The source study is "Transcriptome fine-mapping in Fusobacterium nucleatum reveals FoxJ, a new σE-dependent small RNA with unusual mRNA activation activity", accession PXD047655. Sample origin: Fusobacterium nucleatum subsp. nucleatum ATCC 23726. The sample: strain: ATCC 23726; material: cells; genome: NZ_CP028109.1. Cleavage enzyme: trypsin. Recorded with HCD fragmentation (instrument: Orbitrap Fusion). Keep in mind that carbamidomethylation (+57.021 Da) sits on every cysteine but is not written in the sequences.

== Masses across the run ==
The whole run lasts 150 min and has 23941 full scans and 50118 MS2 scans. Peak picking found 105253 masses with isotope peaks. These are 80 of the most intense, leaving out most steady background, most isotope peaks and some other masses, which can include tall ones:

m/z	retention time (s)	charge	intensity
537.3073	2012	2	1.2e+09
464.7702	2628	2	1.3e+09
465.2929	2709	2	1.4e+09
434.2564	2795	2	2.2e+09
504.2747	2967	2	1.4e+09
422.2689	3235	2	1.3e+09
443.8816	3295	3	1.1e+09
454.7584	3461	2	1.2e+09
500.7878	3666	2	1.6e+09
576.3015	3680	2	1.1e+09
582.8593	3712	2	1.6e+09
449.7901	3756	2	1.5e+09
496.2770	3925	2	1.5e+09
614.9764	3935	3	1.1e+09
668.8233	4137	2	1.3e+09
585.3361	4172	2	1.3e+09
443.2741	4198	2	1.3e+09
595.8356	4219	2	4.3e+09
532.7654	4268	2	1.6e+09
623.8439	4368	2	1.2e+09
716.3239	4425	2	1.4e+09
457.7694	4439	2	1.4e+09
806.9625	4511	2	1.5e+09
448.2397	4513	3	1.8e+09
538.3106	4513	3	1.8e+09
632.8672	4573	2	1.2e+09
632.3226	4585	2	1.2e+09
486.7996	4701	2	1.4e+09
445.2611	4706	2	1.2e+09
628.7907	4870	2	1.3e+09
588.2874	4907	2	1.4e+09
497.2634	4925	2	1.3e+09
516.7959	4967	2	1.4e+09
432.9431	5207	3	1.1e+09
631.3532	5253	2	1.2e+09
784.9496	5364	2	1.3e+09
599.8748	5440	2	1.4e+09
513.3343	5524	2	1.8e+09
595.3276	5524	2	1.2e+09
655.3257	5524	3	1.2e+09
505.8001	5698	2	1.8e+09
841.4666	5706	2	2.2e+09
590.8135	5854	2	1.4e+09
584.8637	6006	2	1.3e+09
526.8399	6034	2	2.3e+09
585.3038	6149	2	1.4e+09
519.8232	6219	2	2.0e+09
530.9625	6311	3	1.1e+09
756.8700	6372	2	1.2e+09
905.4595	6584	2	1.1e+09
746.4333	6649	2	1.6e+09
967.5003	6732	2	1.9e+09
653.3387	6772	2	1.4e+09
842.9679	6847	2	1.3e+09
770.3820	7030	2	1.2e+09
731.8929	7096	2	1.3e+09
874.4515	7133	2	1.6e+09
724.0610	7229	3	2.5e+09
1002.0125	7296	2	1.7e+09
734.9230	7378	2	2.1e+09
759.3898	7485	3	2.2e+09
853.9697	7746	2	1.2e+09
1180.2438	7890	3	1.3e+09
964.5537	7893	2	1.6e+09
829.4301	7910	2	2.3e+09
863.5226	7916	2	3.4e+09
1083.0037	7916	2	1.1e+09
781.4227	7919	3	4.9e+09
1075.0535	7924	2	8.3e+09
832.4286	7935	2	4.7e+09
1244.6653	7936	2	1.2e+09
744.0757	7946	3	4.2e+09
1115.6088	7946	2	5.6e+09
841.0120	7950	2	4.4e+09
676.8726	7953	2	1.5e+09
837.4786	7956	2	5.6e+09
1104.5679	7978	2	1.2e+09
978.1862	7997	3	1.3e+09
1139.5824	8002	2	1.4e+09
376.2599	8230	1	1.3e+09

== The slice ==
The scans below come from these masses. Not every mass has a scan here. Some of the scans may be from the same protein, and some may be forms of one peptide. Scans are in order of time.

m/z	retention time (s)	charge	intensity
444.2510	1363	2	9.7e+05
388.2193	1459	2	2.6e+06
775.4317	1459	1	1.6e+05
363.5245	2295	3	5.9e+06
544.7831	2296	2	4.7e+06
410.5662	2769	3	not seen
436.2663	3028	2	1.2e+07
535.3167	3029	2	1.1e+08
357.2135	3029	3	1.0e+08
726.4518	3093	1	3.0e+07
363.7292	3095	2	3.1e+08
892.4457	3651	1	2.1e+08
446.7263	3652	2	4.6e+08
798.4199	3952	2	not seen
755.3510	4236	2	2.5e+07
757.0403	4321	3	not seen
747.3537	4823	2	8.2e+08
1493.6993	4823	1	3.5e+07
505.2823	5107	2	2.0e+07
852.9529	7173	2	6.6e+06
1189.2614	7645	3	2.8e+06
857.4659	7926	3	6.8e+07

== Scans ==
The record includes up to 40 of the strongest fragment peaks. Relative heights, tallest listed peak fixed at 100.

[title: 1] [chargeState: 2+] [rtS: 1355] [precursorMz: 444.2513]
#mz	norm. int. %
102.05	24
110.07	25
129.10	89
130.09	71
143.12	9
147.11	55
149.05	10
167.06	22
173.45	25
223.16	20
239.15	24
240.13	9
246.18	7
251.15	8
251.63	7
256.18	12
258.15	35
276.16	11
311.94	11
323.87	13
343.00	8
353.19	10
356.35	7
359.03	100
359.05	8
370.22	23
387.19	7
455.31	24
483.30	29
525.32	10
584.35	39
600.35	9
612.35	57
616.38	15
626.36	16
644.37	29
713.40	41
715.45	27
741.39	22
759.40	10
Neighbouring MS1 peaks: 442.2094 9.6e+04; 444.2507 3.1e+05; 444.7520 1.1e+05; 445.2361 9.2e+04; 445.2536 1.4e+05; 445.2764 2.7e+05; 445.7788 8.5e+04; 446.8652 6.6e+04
Fragment assignments: y1-H2O at 129.10, y1-NH3 at 130.09, b5 at 612.35, y1 at 147.11, a6 at 713.40, a5 at 584.35, y2-H2O at 258.15, b4 at 483.30, a4 at 455.31, Imm-E at 102.05, b2-NH3 at 239.15, b3 at 370.22, b6 at 741.39, b2 at 256.18, y2 at 276.16, b3-NH3 at 353.19, y3-H2O at 387.19
Candidate sequences:
1. VRNLEEK - 99%
Protein: Hep/Hag repeat protein (HMPREF0397_0351, D5RAW6)

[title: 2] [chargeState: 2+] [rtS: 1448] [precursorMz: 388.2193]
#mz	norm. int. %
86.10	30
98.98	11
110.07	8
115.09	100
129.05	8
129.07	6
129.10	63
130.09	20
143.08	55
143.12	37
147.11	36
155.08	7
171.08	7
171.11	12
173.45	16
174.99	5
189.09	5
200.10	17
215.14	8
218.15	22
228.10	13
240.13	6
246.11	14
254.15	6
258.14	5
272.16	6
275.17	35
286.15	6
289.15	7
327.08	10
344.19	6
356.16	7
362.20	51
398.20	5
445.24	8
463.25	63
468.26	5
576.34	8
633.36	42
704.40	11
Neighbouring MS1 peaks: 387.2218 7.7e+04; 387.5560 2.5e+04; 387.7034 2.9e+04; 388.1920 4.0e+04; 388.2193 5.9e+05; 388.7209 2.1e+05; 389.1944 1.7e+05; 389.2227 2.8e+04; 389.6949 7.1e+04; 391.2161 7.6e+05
Fragment assignments: a2 at 115.09, y1-H2O at 129.10, y5 at 463.25, b2 at 143.08, y4 at 362.20, y7 at 633.36, internal-GI-CO at 143.12, y1 at 147.11, y3 at 275.17, Imm-L/I at 86.10, y2 at 218.15, y1-NH3 at 130.09, b3 at 200.10, internal-TSG at 246.11, internal-TSG-H2O at 228.10, internal-GI at 171.11, y8 at 704.40, internal-IT at 215.14, y5-H2O at 445.24, y6 at 576.34, internal-TS-H2O at 171.08, internal-GIT at 272.16, internal-GIT-H2O at 254.15, internal-AG at 129.07, y4-H2O at 344.19, y3-NH3 at 258.14, internal-TS at 189.09
Candidate sequences:
1. AAGITSGAK - 99%
Protein: Large ribosomal subunit protein uL11 (rplK, Q8RHI2)

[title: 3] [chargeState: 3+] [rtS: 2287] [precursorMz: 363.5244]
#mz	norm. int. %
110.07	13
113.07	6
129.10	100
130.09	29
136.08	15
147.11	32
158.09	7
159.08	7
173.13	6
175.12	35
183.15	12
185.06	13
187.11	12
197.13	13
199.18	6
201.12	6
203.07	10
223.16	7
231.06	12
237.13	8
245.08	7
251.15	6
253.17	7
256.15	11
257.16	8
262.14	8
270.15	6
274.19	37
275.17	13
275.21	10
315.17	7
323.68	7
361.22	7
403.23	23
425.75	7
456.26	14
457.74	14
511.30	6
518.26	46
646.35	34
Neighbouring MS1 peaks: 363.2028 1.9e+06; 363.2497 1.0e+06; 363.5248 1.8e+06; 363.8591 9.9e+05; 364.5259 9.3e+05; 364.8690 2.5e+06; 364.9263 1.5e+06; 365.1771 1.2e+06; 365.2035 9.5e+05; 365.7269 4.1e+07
Fragment assignments: y4 at 518.26, y2 at 274.19, y1 at 175.12, y5 at 646.35, y3 at 403.23, y2-NH3 at 257.16, y1-NH3 at 158.09, y5++ at 323.68, y5-NH3++ at 315.17, a2 at 201.12
Candidate sequences:
1. IDDVKDEVR - 99%
Protein: Hep/Hag repeat protein (HMPREF0397_0351, D5RAW6)

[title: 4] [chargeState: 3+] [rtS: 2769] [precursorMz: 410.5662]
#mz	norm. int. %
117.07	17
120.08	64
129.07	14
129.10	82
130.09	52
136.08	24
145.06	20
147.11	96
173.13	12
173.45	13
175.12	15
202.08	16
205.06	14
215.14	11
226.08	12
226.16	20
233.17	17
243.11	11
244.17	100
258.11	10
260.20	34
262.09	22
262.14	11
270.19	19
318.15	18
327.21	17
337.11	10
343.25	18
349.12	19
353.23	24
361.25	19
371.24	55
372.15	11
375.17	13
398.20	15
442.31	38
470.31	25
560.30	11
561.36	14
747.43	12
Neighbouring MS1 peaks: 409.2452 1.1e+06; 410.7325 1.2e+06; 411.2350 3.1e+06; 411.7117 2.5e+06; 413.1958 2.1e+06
Fragment assignments: y1 at 147.11, y1-H2O at 129.10, b3 at 371.24, y1-NH3 at 130.09, a4 at 442.31, y2 at 260.20, b4 at 470.31, b3-H2O at 353.23, b2 at 270.19, a3 at 343.25, internal-ENQ at 372.15
Candidate sequences:
1. RLTVENQELK - 99%
Protein: Hep/Hag repeat protein (HMPREF0397_0351, D5RAW6)
Probable second peptide in the scan: AGESITIK, charge 2, m/z 409.73; its peaks: b2 at 129.07, b3 at 258.11, y3 at 361.25, y5 at 561.36, y7 at 747.43

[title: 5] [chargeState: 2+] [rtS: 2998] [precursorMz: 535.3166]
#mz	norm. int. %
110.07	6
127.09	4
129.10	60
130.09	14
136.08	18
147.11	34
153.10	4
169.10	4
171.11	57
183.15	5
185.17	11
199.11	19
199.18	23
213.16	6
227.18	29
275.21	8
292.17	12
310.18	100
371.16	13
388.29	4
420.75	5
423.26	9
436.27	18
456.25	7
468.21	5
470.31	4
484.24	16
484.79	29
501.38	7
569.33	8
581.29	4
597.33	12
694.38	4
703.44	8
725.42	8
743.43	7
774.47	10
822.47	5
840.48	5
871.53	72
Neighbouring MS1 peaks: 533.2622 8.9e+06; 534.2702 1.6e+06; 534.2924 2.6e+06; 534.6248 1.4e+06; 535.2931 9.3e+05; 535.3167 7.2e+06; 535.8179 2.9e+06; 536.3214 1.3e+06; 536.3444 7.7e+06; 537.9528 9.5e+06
Fragment assignments: y8 at 871.53, y1-H2O at 129.10, a2 at 171.11, y1 at 147.11, y9++ at 484.79, internal-LL at 227.18, internal-LL-CO at 199.18, b2 at 199.11, y8++ at 436.27, internal-PASDL at 484.24, y1-NH3 at 130.09, internal-PASD at 371.16, internal-PASDLL at 597.33, y7 at 774.47, y2 at 275.21, y6 at 703.44, y4 at 501.38, internal-PPASD at 468.21, y3 at 388.29, internal-PA at 169.10, internal-PPASDL at 581.29
Candidate sequences:
1. TPPASDLLKK - 99%
Protein: Large ribosomal subunit protein uL11 (rplK, Q8RHI2)

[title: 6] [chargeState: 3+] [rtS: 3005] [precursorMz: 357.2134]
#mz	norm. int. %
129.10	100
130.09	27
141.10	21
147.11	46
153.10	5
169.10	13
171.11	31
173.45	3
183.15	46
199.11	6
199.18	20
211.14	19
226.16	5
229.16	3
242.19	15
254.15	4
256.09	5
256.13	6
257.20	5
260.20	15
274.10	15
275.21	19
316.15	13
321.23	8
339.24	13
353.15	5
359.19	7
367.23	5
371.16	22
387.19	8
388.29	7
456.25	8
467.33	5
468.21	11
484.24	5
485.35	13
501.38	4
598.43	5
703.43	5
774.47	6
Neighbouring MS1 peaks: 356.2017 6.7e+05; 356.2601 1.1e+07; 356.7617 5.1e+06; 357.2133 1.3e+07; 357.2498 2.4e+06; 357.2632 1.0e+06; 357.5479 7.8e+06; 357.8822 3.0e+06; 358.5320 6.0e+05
Same neutral mass as scan 5, in a different charge state and at about the same time. Recurring here: that scan's b2, y1, y2, y3, y4, y6 and y7.
Fragment assignments: y1-H2O at 129.10, y1 at 147.11, a2 at 171.11, y1-NH3 at 130.09, internal-PASD at 371.16, y2 at 275.21, internal-ASD at 274.10, internal-SDL at 316.15, internal-PPASD at 468.21, internal-ASDL at 387.19, y3 at 388.29, y7 at 774.47, internal-PAS at 256.13, b2 at 199.11, internal-PASDL at 484.24, y2-H2O at 257.20, y6 at 703.43, internal-ASD-H2O at 256.09, y4 at 501.38
Candidate sequences:
1. TPPASDLLKK - 99%
Protein: Large ribosomal subunit protein uL11 (rplK, Q8RHI2)

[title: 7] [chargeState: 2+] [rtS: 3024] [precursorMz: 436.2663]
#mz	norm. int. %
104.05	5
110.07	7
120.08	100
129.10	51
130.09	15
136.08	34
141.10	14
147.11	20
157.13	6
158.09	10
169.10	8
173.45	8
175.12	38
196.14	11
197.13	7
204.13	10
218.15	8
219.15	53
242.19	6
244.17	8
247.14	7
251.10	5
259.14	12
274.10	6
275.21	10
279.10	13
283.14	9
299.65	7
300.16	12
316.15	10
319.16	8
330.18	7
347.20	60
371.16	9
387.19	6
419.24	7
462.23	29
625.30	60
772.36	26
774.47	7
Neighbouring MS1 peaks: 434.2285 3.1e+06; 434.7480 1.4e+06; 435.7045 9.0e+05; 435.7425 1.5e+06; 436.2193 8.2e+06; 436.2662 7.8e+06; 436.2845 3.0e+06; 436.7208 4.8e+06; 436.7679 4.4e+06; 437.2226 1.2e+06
Against scan 6, this peptide measures about 198.10 Da lighter. The two peak together, so the shorter may have broken off the longer in the ion source. The peaks in common include that scan's y1, y2 and y7.
Fragment assignments: y1-H2O at 129.10, y1 at 147.11, y1-NH3 at 130.09, a2 at 141.10, y2 at 275.21, b4 at 371.16, b2 at 169.10, y7 at 774.47
Candidate sequences:
1. PASDLLKK - 80%
Protein: Large ribosomal subunit protein uL11 (rplK, Q8RHI2), if the peptide is right

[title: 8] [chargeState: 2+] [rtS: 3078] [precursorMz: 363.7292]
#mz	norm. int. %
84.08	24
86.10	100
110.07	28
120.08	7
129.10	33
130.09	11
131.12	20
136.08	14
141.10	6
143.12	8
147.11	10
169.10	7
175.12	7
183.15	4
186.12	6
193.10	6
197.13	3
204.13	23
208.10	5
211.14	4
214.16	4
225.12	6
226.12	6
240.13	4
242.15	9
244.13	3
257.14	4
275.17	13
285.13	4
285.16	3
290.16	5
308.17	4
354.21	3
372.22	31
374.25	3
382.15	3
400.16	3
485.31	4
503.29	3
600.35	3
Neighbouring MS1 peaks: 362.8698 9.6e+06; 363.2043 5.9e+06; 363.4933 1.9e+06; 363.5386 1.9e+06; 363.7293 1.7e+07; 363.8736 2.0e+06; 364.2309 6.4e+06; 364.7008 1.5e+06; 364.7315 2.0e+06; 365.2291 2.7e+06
Fragment assignments: Imm-L/I at 86.10, y1-H2O at 129.10, y4 at 372.22, Imm-K-NH3 at 84.08, y2 at 204.13, y3 at 275.17, y1-NH3 at 130.09, y1 at 147.11, b2 at 242.15, internal-PA at 169.10, internal-PAG at 226.12, internal-PA-CO at 141.10, b2-NH3 at 225.12, y2-H2O at 186.12, a2 at 214.16, y5 at 485.31, internal-LP-CO at 183.15, internal-LP at 211.14, y4-H2O at 354.21
Candidate sequences:
1. LQLPAGK - 99%
Protein: Large ribosomal subunit protein uL11 (rplK, Q8RHI2)

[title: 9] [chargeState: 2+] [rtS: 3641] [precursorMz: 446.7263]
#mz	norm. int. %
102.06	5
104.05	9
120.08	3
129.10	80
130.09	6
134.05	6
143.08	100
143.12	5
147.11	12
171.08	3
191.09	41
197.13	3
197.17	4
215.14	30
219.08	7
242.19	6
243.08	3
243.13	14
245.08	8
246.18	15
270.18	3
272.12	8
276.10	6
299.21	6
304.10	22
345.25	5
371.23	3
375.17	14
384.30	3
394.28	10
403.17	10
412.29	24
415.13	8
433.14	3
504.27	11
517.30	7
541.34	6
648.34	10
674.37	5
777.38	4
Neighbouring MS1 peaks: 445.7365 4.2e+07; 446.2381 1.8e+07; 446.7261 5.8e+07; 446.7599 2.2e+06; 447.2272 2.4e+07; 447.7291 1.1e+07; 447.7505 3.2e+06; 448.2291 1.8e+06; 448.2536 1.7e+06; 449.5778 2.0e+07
Fragment assignments: a2 at 191.09, y4 at 504.27, Imm-M at 104.05, y2-H2O at 245.08, b2 at 219.08, y1 at 134.05, b3 at 276.10, Imm-E at 102.06, y6 at 674.37
Candidate sequences:
1. SMGIKIED - 98%
Protein: Large ribosomal subunit protein uL11 (rplK, Q8RHI2)
Probable second peptide in the scan: LEMGDVVK, charge 2, m/z 445.74; its peaks: y1 at 147.11, b2 at 243.13, y2 at 246.18, y3 at 345.25, y5 at 517.30, y6 at 648.34, y7 at 777.38

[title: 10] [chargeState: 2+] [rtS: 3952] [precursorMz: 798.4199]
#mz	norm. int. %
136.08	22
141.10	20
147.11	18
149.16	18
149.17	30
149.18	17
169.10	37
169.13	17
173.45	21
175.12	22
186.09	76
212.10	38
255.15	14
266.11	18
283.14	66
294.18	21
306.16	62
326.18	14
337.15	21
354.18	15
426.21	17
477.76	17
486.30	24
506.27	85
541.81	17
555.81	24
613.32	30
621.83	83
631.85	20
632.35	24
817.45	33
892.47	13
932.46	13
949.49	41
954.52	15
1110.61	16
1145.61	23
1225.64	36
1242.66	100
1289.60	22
Fragment assignments: y13 at 1242.66, y13++ at 621.83, b2 at 186.09, b3 at 283.14, y10 at 949.49, internal-NP at 212.10, internal-PA at 169.10, y13-NH3 at 1225.64, y13-NH3++ at 613.32, y12 at 1145.61, internal-PPV at 294.18, b4-NH3 at 337.15, internal-PA-CO at 141.10, b3-NH3 at 266.11, y4 at 426.21, b4 at 354.18, a4 at 326.18, a3 at 255.15, y9 at 892.47, y10-NH3 at 932.46
Candidate sequences:
1. ANPAPPVGPALGQHGVN - 90%
Protein: Large ribosomal subunit protein uL11 (rplK, Q8RHI2)

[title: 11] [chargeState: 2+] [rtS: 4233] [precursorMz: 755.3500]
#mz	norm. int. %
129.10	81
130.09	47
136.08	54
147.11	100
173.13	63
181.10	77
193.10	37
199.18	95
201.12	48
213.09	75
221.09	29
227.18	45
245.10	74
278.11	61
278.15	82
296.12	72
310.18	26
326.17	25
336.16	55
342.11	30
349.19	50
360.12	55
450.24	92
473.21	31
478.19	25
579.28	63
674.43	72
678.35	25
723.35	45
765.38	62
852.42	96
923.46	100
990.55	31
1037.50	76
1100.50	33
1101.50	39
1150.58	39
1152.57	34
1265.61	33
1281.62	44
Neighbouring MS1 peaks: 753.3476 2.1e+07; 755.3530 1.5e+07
Fragment assignments: y1 at 147.11, y9 at 923.46, y8 at 852.42, y4 at 450.24, y2 at 278.15, y1-H2O at 129.10, b2-CH4SO at 181.10, y10 at 1037.50, internal-PD at 213.09, b2 at 245.10, b3-CH4SO at 296.12, y5 at 579.28, y7 at 765.38, b3 at 360.12, y3 at 349.19, y1-NH3 at 130.09, prec-CH4SO++ at 723.35, y11 at 1150.58, y12 at 1265.61, b4 at 473.21, b3-H2O at 342.11, y6 at 678.35, internal-PDL at 326.17
Candidate sequences:
1. M[Oxidation]PDLNASSVETAMK - 99%
Protein: Large ribosomal subunit protein uL11 (rplK, Q8RHI2)

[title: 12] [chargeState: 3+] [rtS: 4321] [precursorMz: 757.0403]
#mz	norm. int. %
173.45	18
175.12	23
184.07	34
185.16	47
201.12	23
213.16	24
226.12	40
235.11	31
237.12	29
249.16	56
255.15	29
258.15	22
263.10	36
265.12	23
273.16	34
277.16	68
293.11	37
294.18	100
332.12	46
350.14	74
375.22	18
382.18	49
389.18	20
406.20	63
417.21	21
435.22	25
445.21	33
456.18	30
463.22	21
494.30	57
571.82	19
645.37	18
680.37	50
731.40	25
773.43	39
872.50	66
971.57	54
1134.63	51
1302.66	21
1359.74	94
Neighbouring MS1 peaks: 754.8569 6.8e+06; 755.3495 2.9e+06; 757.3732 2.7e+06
Fragment assignments: y11 at 1359.74, y7 at 872.50, y8 at 971.57, y9 at 1134.63, y11++ at 680.37, y6 at 773.43, b3-H2O at 184.07, y1 at 175.12, internal-GVT at 258.15, internal-PQY at 389.18, y5 at 645.37
Candidate sequences:
1. GSGVTYDETPQYVVQNEVKR - 90%
Protein: Hep/Hag repeat protein (HMPREF0397_0351, D5RAW6)

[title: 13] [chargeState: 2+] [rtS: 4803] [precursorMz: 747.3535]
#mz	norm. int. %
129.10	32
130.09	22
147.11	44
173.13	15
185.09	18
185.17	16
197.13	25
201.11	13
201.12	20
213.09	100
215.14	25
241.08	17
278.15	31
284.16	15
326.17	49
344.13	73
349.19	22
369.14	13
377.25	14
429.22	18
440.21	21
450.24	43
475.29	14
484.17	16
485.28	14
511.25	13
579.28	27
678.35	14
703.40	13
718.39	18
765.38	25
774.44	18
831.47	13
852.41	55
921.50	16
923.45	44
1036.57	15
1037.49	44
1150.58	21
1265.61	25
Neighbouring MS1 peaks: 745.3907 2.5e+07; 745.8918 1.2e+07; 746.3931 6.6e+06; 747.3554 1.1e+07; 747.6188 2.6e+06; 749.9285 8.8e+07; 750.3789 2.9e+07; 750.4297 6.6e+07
Against scan 11, the neutral mass is about 15.99 Da lighter. Recurring here: scan 11's y5, y6, y7, y8, y9, y10, y11 and y12. Shifted by that mass: scan 11's b3 to 344.13.
Fragment assignments: internal-PD at 213.09, b3 at 344.13, y8 at 852.41, internal-PDL at 326.17, y10 at 1037.49, y1 at 147.11, y9 at 923.45, y4 at 450.24, y1-H2O at 129.10, y2 at 278.15, y5 at 579.28, y7 at 765.38, y12 at 1265.61, y1-NH3 at 130.09, y3 at 349.19, y11 at 1150.58, internal-PDLN at 440.21, internal-PD-CO at 185.09, y6 at 678.35, internal-PDLNA at 511.25, a2 at 201.11
Candidate sequences:
1. MPDLNASSVETAMK - 99%
Protein: Large ribosomal subunit protein uL11 (rplK, Q8RHI2)

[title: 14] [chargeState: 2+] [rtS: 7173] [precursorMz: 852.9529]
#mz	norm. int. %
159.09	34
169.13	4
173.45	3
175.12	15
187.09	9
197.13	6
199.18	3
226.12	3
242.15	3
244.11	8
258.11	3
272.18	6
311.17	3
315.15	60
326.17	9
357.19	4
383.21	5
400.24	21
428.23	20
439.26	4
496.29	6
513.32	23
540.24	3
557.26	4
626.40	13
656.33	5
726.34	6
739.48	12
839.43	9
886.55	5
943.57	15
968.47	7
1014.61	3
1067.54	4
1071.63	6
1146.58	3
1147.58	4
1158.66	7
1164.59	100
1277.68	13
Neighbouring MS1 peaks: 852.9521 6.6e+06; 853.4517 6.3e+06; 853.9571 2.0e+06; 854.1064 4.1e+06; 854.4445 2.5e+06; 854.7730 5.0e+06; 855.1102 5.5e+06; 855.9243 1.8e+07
Fragment assignments: y10 at 1164.59, b3 at 315.15, Imm-W at 159.09, a4 at 400.24, b4 at 428.23, y1 at 175.12, y11 at 1277.68, internal-PVE at 326.17, y7 at 839.43, internal-GW at 244.11, y8 at 968.47, internal-PV at 197.13, y6 at 726.34, internal-PV-CO at 169.13, y10-H2O 13C at 1147.58, y9 at 1067.54, internal-IPVE at 439.26, internal-GWI at 357.19, y10-H2O at 1146.58, y4 at 540.24
Candidate sequences:
1. AGWIIPVEISVYSDR - 99%
Protein: Large ribosomal subunit protein uL11 (rplK, Q8RHI2)

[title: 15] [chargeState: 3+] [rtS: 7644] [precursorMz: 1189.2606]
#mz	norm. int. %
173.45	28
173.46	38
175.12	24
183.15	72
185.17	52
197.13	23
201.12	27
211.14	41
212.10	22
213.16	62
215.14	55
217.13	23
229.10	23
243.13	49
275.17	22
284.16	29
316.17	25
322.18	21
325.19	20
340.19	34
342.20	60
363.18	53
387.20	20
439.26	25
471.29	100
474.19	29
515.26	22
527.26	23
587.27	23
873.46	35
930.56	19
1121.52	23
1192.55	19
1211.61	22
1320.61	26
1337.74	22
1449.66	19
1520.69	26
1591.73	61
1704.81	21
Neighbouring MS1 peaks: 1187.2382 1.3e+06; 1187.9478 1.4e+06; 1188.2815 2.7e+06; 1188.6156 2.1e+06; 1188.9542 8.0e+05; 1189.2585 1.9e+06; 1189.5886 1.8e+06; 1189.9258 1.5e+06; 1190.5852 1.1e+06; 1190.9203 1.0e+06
Fragment assignments: -
Candidate sequences: unknown

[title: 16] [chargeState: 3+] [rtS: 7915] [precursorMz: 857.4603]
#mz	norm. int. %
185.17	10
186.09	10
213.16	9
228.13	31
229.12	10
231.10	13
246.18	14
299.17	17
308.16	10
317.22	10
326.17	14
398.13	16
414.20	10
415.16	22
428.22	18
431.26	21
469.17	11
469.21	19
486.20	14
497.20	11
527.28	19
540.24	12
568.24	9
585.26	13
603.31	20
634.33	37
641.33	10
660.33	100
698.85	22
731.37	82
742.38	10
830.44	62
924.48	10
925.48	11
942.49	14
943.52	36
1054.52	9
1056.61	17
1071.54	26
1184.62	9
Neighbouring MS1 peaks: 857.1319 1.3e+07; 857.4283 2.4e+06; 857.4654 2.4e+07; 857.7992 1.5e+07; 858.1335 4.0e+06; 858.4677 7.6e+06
Fragment assignments: -
Candidate sequences: no peptide assigned
Several fragments fit a peptide of similar m/z: LNAEVNTTVELTEVLLVAGGDNAVK, charge 3, m/z 857.13; its peaks: b2 at 228.13, y2 at 246.18, b3 at 299.17, y3 at 317.22, b4 at 428.22, y4 at 431.26, b5 at 527.28, y6 at 603.31, b6 at 641.33, y7 at 660.33, y8 at 731.37, b7 at 742.38, y9 at 830.44, b9 at 942.49, y10 at 943.52, y11 at 1056.61, b10 at 1071.54, b11 at 1184.62

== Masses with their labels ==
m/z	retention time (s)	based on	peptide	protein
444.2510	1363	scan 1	VRNLEEK	Hep/Hag repeat protein (D5RAW6)
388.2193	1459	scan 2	AAGITSGAK	rplK
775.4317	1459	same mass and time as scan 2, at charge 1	AAGITSGAK	rplK
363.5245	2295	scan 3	IDDVKDEVR	Hep/Hag repeat protein (D5RAW6)
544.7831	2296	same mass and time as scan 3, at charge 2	IDDVKDEVR	Hep/Hag repeat protein (D5RAW6)
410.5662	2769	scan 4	RLTVENQELK	Hep/Hag repeat protein (D5RAW6)
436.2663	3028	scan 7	PASDLLKK (uncertain)	rplK, if the peptide is right
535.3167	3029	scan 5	TPPASDLLKK	rplK
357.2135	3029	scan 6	TPPASDLLKK	rplK
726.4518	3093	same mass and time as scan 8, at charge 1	LQLPAGK	rplK
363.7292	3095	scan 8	LQLPAGK	rplK
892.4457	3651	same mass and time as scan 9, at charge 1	SMGIKIED	rplK
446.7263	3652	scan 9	SMGIKIED	rplK
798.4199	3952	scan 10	ANPAPPVGPALGQHGVN	rplK
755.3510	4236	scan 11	M[Oxidation]PDLNASSVETAMK	rplK
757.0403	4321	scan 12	GSGVTYDETPQYVVQNEVKR	Hep/Hag repeat protein (D5RAW6)
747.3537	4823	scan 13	MPDLNASSVETAMK	rplK
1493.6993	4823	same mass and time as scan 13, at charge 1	MPDLNASSVETAMK	rplK
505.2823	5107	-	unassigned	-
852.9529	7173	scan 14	AGWIIPVEISVYSDR	rplK
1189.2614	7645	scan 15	unassigned	-
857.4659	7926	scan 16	unassigned	-

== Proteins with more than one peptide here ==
- Scans 1, 3, 4 and 12: 4 peptides of Hep/Hag repeat protein (HMPREF0397_0351, D5RAW6). These scans cover residues 360-368, 447-475 and 478-484 of its 492 residues.
- Scans 2, 5, 6, 8, 9, 10, 11, 13 and 14: 7 peptides of Large ribosomal subunit protein uL11 (rplK, Q8RHI2). These scans cover residues 11-34, 50-64, 72-90, 113-126 and 134-141 of its 141 residues. Scan 7 may belong here too.